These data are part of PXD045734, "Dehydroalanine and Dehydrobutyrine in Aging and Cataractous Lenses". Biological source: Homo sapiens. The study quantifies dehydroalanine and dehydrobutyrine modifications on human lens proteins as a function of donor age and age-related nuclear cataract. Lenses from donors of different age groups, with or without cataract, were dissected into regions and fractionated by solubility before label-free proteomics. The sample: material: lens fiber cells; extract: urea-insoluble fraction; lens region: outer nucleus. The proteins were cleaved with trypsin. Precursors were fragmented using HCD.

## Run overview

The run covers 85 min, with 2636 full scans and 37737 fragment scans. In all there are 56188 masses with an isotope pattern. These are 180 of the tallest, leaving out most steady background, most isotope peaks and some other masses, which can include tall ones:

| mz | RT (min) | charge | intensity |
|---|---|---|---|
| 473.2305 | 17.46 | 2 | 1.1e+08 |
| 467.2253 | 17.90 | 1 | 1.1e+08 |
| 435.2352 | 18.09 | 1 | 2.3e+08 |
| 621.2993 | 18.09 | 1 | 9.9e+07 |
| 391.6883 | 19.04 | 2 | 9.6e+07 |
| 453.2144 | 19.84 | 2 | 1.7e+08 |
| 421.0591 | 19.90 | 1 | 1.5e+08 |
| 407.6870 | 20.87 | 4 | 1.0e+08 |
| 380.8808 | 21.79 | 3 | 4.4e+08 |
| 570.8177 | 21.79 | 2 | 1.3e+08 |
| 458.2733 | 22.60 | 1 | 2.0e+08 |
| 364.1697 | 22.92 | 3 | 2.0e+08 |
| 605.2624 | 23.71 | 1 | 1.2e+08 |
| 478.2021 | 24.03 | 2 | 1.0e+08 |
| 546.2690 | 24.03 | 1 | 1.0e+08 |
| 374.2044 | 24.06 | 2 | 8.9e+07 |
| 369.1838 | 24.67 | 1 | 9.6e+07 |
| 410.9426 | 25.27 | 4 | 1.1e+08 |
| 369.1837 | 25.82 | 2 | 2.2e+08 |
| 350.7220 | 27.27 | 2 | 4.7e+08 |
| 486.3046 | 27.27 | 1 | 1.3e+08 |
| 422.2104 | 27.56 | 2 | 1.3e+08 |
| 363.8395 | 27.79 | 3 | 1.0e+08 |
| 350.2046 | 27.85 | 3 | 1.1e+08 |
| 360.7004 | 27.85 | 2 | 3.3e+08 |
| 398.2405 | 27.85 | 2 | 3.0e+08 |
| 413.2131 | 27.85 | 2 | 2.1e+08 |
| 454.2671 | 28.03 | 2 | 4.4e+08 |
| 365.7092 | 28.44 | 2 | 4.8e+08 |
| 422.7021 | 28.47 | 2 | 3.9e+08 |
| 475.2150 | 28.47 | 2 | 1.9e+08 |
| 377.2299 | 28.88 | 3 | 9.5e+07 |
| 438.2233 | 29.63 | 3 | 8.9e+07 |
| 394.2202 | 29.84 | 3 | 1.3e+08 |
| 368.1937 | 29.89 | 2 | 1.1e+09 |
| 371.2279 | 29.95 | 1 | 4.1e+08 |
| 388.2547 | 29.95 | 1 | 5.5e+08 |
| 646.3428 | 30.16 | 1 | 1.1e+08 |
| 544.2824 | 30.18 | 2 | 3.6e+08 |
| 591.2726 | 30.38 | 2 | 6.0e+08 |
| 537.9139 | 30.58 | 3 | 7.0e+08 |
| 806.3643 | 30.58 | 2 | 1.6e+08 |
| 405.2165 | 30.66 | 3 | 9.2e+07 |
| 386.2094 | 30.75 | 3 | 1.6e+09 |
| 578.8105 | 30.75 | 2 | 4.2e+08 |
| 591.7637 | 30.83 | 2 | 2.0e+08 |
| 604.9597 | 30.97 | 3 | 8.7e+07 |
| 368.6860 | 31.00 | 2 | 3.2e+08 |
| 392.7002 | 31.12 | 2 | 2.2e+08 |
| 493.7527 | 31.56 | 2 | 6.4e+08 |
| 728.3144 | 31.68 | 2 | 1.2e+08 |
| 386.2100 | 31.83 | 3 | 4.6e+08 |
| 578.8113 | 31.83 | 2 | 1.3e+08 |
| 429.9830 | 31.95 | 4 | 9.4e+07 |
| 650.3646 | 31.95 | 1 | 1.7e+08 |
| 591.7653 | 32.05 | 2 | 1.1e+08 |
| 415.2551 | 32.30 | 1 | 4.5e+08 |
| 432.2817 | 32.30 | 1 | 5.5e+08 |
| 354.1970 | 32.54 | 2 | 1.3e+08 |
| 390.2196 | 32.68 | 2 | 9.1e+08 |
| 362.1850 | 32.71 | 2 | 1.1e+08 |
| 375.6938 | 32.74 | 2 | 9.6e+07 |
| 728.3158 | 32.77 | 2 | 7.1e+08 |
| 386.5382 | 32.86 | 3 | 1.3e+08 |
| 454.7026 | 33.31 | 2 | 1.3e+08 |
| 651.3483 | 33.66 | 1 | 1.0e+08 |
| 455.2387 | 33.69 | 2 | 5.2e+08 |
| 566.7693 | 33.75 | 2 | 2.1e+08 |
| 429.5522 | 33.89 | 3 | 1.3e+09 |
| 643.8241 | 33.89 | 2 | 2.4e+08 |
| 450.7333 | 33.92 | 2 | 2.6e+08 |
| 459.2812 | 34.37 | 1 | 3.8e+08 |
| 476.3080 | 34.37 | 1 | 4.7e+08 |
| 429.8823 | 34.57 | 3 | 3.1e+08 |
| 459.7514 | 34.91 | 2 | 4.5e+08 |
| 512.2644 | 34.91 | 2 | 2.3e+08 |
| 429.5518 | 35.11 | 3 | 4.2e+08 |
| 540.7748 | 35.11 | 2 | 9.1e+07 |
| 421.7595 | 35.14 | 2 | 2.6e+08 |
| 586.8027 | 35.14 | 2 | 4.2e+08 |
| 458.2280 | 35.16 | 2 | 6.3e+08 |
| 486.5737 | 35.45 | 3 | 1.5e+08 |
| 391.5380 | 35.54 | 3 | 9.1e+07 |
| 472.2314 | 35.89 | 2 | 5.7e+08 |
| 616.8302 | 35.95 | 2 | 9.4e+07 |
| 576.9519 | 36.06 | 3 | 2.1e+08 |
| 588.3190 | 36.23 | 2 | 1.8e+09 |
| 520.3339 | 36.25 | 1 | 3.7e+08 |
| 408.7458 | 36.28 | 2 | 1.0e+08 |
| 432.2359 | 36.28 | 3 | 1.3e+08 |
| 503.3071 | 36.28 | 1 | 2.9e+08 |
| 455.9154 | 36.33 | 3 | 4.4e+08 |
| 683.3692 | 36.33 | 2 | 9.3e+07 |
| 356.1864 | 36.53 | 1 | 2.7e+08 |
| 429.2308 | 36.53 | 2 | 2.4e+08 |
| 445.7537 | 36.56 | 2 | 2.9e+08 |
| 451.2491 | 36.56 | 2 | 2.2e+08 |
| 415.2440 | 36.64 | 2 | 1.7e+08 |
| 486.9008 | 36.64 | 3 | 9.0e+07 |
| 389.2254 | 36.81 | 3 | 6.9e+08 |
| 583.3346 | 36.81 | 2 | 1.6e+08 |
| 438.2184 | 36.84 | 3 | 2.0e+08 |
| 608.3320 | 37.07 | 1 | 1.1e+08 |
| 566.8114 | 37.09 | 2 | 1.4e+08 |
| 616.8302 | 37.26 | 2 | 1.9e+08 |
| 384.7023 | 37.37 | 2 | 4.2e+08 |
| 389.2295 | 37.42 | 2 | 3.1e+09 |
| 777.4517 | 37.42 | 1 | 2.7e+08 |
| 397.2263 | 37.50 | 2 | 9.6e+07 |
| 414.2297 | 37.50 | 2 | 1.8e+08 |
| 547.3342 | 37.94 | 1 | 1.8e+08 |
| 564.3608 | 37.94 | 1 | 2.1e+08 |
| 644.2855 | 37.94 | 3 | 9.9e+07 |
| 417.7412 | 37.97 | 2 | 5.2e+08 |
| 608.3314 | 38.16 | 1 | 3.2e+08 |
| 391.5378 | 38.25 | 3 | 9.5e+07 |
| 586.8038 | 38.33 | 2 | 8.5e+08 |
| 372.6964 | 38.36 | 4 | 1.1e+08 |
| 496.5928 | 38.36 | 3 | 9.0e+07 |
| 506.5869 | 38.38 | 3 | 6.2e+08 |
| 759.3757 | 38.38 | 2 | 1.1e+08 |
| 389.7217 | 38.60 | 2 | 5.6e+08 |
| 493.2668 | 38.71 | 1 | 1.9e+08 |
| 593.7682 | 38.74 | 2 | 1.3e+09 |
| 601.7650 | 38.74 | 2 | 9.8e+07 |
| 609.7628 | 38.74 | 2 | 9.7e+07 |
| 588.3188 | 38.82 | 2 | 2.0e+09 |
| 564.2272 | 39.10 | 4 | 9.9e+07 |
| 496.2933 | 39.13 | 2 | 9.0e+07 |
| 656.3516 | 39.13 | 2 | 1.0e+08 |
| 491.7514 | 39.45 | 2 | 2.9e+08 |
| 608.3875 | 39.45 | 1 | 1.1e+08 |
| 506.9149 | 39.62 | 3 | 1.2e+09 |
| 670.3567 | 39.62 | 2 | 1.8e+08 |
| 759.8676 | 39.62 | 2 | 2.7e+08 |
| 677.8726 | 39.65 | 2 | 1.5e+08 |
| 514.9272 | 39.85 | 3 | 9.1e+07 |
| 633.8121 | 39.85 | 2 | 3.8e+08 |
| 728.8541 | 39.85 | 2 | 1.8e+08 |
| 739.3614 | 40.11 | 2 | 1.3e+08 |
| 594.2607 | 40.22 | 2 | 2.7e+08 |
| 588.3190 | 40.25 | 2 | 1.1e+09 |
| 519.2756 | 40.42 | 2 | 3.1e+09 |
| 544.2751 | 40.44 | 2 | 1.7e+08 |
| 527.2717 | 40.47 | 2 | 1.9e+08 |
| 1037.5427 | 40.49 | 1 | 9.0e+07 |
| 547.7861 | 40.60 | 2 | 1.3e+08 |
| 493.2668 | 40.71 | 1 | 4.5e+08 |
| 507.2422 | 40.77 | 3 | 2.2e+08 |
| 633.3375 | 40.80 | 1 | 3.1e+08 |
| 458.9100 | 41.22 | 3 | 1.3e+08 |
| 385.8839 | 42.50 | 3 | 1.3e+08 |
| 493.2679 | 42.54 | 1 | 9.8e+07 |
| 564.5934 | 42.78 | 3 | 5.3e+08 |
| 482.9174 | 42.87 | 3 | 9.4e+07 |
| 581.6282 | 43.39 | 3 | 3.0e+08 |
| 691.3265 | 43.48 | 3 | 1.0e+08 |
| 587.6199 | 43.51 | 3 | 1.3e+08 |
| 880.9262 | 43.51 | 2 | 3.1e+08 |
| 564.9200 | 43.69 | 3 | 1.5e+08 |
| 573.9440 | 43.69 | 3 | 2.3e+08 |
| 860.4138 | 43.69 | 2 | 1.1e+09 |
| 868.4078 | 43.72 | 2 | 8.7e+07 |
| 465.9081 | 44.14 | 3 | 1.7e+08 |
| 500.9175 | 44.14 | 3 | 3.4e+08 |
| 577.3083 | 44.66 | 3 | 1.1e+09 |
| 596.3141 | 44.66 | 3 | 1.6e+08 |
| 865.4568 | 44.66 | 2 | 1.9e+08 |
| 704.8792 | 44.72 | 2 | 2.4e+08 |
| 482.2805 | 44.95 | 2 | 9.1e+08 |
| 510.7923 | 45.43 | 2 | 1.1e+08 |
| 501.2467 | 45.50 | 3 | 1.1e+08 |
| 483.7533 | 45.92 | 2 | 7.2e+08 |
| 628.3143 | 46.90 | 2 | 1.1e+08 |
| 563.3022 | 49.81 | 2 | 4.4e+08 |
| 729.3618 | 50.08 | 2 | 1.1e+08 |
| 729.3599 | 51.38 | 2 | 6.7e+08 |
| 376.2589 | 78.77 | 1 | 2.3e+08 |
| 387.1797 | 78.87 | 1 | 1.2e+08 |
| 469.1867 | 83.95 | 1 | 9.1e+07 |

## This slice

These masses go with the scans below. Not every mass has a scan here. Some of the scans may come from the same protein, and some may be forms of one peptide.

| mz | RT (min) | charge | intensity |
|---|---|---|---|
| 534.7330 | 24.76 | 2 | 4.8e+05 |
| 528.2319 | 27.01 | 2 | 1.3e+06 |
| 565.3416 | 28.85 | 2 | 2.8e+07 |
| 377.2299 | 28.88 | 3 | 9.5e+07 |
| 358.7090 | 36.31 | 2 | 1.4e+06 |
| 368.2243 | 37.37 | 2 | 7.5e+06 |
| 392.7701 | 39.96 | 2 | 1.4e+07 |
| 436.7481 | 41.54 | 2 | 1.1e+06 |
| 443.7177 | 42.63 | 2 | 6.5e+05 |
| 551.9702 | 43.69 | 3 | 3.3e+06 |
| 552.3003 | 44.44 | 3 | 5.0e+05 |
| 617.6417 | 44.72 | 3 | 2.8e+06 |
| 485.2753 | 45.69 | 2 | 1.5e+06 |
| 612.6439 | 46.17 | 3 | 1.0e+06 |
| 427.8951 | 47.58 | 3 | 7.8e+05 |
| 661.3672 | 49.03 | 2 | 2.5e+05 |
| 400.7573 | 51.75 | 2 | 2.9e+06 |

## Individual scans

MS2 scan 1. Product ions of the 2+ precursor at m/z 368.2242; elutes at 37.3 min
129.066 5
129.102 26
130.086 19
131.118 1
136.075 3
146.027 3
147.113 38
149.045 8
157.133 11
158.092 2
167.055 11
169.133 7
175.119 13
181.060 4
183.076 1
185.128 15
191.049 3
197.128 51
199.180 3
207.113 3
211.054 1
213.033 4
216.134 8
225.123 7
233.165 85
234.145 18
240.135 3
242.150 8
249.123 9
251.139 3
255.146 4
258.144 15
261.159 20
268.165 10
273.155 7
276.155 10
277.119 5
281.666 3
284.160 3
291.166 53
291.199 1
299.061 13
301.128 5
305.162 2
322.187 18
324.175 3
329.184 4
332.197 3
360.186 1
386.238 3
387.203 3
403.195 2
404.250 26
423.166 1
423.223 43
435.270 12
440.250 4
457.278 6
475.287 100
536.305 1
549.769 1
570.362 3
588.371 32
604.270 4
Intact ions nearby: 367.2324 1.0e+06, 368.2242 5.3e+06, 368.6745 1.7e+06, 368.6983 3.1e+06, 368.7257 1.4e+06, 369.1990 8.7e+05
Candidate: FLALGSK
Posterior probability: 0.99
Protein: Protein 4.1 (EPB41, P11171) (or a close relative)
What each peak is:
129.102  y1-H2O
130.086  y1-NH3
147.113  y1
157.133  LA-CO internal
185.128  LA internal
216.134  y2-H2O
233.165  a2
234.145  y2
240.135  LGS-H2O internal
242.150  ALG internal
258.144  LGS internal
261.159  b2
273.155  y3-H2O
291.166  y3
329.184  ALGS internal
332.197  b3
386.238  y4-H2O
404.250  y4
457.278  y5-H2O
475.287  y5
570.362  y6-H2O
588.371  y6

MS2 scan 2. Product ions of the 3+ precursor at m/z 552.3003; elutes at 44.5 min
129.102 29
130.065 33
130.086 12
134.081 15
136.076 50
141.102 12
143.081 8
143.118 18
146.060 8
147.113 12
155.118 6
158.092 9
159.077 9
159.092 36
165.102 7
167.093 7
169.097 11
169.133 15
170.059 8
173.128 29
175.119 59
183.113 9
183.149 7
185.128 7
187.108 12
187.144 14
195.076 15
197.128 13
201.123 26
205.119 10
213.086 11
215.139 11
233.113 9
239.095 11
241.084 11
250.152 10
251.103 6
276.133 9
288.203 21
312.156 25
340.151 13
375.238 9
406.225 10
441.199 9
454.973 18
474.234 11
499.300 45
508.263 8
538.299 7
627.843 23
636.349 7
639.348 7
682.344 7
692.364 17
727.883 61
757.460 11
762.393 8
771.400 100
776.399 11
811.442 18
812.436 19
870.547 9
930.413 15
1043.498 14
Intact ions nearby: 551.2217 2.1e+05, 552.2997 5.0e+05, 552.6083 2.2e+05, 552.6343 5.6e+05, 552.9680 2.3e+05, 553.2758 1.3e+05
Candidate: LSAEERDQ(+0.98)LLPNLR
Posterior probability: 0.95
Protein: Pterin-4-alpha-carbinolamine dehydratase (PCBD1, P61457)
What each peak is:
158.092  y1-NH3
159.077  SA internal
173.128  a2
175.119  y1
183.113  b2-H2O
201.123  b2
250.152  y4^2+
288.203  y2
499.300  y4
627.843  y10^2+
692.364  y11^2+
727.883  y12^2+
762.393  y13-H2O^2+
771.400  y13^2+
930.413  b8
1043.498  b9

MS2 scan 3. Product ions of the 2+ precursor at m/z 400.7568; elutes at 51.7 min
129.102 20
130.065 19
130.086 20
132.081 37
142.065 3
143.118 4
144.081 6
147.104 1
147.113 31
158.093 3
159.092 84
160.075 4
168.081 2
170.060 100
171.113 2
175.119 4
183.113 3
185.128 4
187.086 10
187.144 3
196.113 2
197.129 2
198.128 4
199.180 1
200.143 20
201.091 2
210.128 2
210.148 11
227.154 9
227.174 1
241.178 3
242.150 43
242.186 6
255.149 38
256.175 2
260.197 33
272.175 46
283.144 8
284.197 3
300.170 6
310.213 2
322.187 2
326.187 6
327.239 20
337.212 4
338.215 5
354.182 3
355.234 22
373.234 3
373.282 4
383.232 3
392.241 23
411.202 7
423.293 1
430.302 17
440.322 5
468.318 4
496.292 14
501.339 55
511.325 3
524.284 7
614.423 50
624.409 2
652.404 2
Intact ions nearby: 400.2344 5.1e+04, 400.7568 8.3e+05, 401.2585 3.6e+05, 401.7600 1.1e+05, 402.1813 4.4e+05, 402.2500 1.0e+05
Candidate: WLAGLLK
Posterior probability: 0.99
Protein: Lengsin (LGSN, Q5TDP6)
What each peak is:
129.102  y1-H2O
130.086  y1-NH3
143.118  GL-CO internal
147.113  y1
159.092  imm. W
171.113  GL internal
185.128  LA internal
199.180  LL-CO internal
227.174  LL internal
242.150  LAG internal
242.186  y2-H2O
260.197  y2
272.175  a2
284.197  GLL internal
300.170  b2
355.234  LAGL internal
373.282  y3
392.241  prec-NH3^2+
430.302  y4
501.339  y5
614.423  y6

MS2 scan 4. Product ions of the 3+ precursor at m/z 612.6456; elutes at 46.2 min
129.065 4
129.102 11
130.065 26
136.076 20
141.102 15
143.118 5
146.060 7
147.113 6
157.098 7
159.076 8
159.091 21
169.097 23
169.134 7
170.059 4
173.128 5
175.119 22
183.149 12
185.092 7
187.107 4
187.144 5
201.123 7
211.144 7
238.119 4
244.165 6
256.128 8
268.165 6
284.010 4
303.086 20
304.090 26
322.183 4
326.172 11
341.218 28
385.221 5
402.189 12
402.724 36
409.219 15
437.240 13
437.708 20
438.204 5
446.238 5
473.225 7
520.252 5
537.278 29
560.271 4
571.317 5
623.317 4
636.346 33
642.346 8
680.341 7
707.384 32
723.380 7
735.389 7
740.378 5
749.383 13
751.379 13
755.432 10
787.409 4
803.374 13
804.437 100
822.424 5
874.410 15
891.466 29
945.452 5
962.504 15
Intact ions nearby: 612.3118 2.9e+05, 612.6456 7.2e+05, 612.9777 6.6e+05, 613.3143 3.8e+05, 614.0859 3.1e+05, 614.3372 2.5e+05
Candidate: unassigned

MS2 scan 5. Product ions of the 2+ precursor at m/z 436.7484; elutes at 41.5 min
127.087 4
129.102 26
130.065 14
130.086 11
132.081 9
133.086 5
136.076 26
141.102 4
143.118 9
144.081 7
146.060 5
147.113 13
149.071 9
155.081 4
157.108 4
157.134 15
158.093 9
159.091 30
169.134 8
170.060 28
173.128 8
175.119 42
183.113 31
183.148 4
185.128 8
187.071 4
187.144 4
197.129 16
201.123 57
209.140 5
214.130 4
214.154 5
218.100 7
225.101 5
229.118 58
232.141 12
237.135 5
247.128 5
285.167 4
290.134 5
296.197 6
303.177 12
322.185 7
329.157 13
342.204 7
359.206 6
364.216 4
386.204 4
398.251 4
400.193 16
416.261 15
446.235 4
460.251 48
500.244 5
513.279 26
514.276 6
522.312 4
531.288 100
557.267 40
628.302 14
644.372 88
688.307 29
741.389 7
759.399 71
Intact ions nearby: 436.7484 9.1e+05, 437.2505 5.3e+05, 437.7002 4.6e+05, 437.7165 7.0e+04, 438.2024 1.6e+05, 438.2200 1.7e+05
Candidate: LDLAGRDL
Posterior probability: 0.99
Protein: Actin, cytoplasmic 2 (ACTG1, P63261) (or a close relative)
What each peak is:
157.134  LA-CO internal
185.128  LA internal
201.123  a2
214.130  GR internal
229.118  b2
247.128  y2
285.167  AGR internal
329.157  GRD internal
342.204  b3
386.204  y3-NH3
398.251  LAGR internal
400.193  AGRD internal
460.251  y4
513.279  y5-H2O
531.288  y5
644.372  y6
741.389  b7
759.399  y7

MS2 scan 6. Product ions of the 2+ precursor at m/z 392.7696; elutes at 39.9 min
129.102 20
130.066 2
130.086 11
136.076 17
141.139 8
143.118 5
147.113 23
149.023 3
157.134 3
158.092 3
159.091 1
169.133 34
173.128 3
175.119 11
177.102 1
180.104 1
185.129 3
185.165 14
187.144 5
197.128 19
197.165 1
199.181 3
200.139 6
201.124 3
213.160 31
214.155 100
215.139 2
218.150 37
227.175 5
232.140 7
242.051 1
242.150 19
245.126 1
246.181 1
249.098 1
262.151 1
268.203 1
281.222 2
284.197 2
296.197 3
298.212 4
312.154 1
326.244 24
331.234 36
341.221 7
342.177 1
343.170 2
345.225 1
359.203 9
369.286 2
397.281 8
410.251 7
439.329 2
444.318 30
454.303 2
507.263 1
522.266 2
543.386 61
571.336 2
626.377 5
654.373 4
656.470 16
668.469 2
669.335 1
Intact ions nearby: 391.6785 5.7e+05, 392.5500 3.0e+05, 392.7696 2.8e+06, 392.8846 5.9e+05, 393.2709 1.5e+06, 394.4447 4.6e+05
Candidate: IVLQLAK
Posterior probability: 0.55
Lower-ranked matches: another sequence or form 0.45
What each peak is:
129.102  y1-H2O
130.086  y1-NH3
147.113  y1
185.165  a2
200.139  y2-H2O
201.124  y2-NH3
213.160  b2
218.150  y2
326.244  b3
331.234  y3
341.221  VLQ internal
454.303  b4

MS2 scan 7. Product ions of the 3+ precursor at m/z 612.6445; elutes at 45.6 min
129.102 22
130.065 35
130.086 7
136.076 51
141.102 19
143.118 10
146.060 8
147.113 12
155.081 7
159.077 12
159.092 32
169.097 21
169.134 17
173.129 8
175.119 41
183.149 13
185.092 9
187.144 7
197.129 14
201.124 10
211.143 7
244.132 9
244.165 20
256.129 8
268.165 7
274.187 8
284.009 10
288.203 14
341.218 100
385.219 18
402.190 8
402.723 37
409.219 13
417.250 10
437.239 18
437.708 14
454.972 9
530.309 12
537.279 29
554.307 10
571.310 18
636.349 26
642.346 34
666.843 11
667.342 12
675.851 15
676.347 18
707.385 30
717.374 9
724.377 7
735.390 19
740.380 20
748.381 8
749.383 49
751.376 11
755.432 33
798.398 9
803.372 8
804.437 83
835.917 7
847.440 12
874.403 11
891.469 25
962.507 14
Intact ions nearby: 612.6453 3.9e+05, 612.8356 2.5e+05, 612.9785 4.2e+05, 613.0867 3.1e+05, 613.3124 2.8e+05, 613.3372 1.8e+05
Candidate: no confident match

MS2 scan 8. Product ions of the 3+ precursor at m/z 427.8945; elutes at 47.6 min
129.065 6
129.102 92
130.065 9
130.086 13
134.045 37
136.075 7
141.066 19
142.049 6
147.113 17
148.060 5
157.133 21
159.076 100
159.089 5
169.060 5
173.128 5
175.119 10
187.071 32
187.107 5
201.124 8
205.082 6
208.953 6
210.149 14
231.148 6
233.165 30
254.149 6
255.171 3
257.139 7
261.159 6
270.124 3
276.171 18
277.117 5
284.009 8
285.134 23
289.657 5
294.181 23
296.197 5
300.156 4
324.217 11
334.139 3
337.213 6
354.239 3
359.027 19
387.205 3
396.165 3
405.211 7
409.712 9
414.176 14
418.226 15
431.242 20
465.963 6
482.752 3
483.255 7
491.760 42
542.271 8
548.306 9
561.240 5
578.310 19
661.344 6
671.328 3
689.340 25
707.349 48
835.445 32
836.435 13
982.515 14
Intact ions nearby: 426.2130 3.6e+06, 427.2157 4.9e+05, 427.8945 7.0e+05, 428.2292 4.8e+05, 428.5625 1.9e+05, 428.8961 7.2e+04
Candidate: DAIFKQ(+0.98)FHFK
Posterior probability: 0.99
Protein: Pterin-4-alpha-carbinolamine dehydratase (PCBD1, P61457)
What each peak is:
129.102  y1-H2O
130.086  y1-NH3
147.113  y1
159.076  a2
169.060  b2-H2O
187.071  b2
233.165  IF-CO internal
257.139  FH-CO internal
261.159  IF internal
276.171  y2-H2O
277.117  Q(+0.98)F internal
285.134  FH internal
289.657  y4^2+
294.181  y2
300.156  b3
405.211  FKQ(+0.98) internal
409.712  y6-NH3^2+
414.176  Q(+0.98)FH internal
418.226  y6^2+
431.242  y3
491.760  y7^2+
542.271  KQ(+0.98)FH internal
548.306  y8^2+
578.310  y4
707.349  y5
835.445  y6
982.515  y7

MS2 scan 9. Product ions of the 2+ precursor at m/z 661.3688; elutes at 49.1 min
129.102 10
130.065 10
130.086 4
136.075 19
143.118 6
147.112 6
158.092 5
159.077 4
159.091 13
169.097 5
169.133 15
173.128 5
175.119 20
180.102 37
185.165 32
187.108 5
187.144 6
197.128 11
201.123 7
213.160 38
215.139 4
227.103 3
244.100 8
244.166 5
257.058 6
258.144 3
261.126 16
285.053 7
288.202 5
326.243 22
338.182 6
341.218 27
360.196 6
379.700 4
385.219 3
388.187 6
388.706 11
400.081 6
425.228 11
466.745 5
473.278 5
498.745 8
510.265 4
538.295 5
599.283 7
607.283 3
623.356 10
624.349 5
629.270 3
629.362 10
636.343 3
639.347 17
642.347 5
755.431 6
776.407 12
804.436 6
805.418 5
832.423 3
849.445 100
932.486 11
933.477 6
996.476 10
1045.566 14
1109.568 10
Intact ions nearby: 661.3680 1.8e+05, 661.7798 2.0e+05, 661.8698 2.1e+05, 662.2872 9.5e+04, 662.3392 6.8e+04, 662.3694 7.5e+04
Candidate: IVLM(+15.99)PELSTFR
Posterior probability: 0.99
Protein: Lengsin (LGSN, Q5TDP6)
What each peak is:
158.092  y1-NH3
173.128  LS-CO internal
175.119  y1
185.165  a2
201.123  LS internal
213.160  b2
227.103  PE internal
261.126  LM(+15.99) internal
326.243  b3
360.196  VLM(+15.99) internal
425.228  y7^2+
466.745  y8-CH4SO^2+
473.278  b4
498.745  y8^2+
510.265  y4
623.356  y5
629.362  prec-CH4SO^2+
832.423  y7-NH3
849.445  y7
932.486  y8-CH4SO
996.476  y8
1045.566  y9-CH4SO
1109.568  y9

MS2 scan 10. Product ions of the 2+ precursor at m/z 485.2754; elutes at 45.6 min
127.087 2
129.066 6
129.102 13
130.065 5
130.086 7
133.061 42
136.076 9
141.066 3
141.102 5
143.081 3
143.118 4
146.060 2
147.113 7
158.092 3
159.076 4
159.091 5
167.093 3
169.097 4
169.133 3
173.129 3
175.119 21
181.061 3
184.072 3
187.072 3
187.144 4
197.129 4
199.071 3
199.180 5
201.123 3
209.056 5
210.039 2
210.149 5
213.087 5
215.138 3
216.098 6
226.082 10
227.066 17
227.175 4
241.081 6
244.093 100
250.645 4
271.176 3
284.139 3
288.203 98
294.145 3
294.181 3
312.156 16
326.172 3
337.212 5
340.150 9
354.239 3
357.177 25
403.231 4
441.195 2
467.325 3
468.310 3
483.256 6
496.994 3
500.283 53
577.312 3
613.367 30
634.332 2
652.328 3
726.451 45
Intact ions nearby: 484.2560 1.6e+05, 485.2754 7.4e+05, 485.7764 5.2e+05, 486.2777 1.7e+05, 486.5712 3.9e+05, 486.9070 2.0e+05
Candidate: DQLLPN(+0.98)LR
Posterior probability: 0.99
Protein: Pterin-4-alpha-carbinolamine dehydratase (PCBD1, P61457)
What each peak is:
158.092  y1-NH3
175.119  y1
199.180  LL-CO internal
213.087  PN(+0.98) internal
216.098  a2
226.082  b2-H2O
227.066  b2-NH3
227.175  LL internal
244.093  b2
250.645  y4^2+
271.176  y2-NH3
288.203  y2
326.172  LPN(+0.98) internal
340.150  b3-NH3
357.177  b3
403.231  y3
483.256  y4-NH3
500.283  y4
613.367  y5
726.451  y6

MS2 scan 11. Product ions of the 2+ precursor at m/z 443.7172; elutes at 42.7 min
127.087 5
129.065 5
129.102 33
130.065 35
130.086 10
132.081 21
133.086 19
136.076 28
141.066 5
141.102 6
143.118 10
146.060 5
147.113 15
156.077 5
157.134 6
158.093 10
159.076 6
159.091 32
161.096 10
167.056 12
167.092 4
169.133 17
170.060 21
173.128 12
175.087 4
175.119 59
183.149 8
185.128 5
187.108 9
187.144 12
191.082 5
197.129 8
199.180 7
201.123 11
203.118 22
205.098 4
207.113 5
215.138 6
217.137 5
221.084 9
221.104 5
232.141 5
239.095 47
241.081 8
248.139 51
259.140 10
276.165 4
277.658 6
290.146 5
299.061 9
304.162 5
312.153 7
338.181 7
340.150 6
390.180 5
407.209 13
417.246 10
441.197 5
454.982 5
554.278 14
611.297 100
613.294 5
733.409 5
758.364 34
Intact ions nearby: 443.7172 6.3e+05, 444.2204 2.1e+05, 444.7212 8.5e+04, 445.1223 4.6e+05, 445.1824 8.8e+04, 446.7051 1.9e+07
Candidate: (+57.02)-AFGFMTR
Posterior probability: 0.90
Protein: Pterin-4-alpha-carbinolamine dehydratase (PCBD1, P61457)
What each peak is:
129.065  b1
158.093  y1-NH3
175.119  y1
248.139  a2
259.140  y2-NH3
276.165  y2
390.180  y3-NH3
407.209  y3
554.278  y4
611.297  y5
758.364  y6

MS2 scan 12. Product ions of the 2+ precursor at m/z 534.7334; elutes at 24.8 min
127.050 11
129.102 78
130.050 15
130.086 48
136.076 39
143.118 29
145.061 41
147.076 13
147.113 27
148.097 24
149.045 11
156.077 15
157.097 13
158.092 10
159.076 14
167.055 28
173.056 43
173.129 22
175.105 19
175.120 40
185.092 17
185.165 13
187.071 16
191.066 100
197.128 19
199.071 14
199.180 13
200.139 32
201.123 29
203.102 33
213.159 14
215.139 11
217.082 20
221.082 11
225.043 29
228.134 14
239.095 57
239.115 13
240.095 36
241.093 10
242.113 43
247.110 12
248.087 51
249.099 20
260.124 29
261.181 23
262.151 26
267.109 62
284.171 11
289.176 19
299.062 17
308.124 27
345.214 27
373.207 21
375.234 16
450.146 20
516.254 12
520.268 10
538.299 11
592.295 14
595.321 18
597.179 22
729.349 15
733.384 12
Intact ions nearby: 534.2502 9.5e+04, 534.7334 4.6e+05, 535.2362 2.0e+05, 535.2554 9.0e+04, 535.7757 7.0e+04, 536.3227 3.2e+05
Candidate: TTGIVM(+15.99)DSGDG
Posterior probability: 0.99
Protein: Actin, cytoplasmic 2 (ACTG1, P63261) (or a close relative)
What each peak is:
173.056  y2-H2O
175.105  a2
185.092  b2-H2O
191.066  y2
203.102  b2
242.113  b3-H2O
248.087  y3
260.124  b3
345.214  a4
373.207  b4
450.146  y5
597.179  y6

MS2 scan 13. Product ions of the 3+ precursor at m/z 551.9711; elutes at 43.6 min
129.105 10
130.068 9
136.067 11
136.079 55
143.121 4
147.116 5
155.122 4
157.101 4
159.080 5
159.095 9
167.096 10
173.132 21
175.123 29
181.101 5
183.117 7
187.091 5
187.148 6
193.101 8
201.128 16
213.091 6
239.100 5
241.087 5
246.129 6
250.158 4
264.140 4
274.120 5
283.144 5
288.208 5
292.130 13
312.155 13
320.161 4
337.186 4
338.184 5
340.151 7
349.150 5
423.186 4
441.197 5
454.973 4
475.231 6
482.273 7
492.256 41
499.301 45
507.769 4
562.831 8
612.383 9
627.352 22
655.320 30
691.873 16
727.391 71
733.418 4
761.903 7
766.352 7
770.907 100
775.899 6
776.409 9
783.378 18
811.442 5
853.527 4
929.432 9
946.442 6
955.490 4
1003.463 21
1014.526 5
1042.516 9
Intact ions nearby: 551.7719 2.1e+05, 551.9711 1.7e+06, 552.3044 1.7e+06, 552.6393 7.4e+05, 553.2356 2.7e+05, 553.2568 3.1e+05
Compared with scan 2, the neutral mass is about 0.99 Da lighter. Shared peaks include that scan's y4. Shifted by that mass, divided by the ion's charge: scan 2's b8 to 929.432, b9 to 1042.516, y10^2+ to 627.352, y11^2+ to 691.873, y12^2+ to 727.391.
Candidate: LSAEERDQLLPNLR
Posterior probability: 0.99
Protein: Pterin-4-alpha-carbinolamine dehydratase (PCBD1, P61457)
What each peak is:
482.273  y4-NH3
499.301  y4
562.831  y9^2+
612.383  y5
627.352  y10^2+
691.873  y11^2+
727.391  y12^2+
761.903  y13-H2O^2+
770.907  y13^2+
853.527  y7
929.432  b8
1014.526  a9
1042.516  b9

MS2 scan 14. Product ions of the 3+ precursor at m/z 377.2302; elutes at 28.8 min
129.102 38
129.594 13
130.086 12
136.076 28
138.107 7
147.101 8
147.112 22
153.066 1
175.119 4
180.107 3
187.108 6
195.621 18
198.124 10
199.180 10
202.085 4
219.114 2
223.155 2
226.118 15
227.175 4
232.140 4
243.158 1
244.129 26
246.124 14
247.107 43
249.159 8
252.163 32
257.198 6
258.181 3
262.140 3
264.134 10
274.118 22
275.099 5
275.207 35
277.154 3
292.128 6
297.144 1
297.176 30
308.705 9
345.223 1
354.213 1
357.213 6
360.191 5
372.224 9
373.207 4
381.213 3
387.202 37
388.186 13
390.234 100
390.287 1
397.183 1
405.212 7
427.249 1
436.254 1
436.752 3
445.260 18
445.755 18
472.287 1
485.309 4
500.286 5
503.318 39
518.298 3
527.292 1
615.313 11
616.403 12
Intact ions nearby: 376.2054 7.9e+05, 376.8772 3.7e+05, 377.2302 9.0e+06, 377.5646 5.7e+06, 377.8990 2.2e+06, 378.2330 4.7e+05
Candidate: KQAWLIKN(+0.98)K
Posterior probability: 0.95
Protein: Solute carrier family 12 member 1 (SLC12A1, Q13621)
What each peak is:
129.102  y1-H2O
130.086  y1-NH3
147.112  y1
187.108  y3-NH3^2+
195.621  y3^2+
244.129  y2-H2O
252.163  y4^2+
262.140  y2
308.705  y5^2+
357.213  IKN(+0.98) internal
372.224  y3-H2O
373.207  y3-NH3
390.234  y3
485.309  y4-H2O
503.318  y4
616.403  y5

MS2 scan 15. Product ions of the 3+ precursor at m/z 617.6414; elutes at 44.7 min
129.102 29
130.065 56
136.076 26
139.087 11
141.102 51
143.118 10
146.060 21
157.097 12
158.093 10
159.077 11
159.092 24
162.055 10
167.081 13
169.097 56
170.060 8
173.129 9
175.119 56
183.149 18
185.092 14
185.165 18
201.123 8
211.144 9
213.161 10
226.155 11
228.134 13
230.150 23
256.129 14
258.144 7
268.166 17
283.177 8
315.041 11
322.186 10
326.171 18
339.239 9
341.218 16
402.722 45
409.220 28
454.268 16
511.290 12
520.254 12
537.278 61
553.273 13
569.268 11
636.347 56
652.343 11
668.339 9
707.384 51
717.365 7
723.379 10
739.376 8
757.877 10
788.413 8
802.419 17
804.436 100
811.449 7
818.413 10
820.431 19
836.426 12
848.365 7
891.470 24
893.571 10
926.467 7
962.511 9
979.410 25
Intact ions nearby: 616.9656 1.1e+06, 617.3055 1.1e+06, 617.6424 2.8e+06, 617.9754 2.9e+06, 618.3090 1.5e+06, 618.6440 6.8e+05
Candidate: none found

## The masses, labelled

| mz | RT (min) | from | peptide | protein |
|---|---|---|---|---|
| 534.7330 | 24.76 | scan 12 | TTGIVM(+15.99)DSGDG | ACTG1 (or a close relative) |
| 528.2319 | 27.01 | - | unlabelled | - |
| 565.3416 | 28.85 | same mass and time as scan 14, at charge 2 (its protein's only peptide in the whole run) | KQAWLIKN(+0.98)K | SLC12A1 (rests on one peptide) |
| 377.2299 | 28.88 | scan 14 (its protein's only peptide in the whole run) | KQAWLIKN(+0.98)K | SLC12A1 (rests on one peptide) |
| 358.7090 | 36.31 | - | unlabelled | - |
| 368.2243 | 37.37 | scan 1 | FLALGSK | EPB41 (or a close relative) |
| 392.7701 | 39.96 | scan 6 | IVLQLAK (uncertain) | - |
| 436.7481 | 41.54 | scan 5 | LDLAGRDL | ACTG1 (or a close relative) |
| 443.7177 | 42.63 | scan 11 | (+57.02)-AFGFMTR | PCBD1 |
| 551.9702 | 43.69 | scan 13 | LSAEERDQLLPNLR | PCBD1 |
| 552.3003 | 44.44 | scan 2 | LSAEERDQ(+0.98)LLPNLR | PCBD1 |
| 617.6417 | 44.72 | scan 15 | unlabelled | - |
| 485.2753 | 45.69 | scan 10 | DQLLPN(+0.98)LR | PCBD1 |
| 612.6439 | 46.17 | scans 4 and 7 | unlabelled | - |
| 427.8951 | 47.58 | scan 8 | DAIFKQ(+0.98)FHFK | PCBD1 |
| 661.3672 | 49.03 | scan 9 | IVLM(+15.99)PELSTFR | LGSN |
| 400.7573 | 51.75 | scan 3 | WLAGLLK | LGSN |

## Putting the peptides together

- Scans 2, 8, 10, 11 and 13: 4 peptides of Pterin-4-alpha-carbinolamine dehydratase (PCBD1, P61457). These scans cover residues 8-21, 32-41 and 46-52 of its 104 residues.
- Scans 3 and 9: 2 peptides of Lengsin (LGSN, Q5TDP6). These scans cover residues 147-157 and 344-350 of its 509 residues.
- Scans 5 and 12: 2 peptides of Actin, cytoplasmic 2 (ACTG1, P63261). These scans cover residues 148-158 and 178-185 of its 375 residues. Each could also come from a close relative.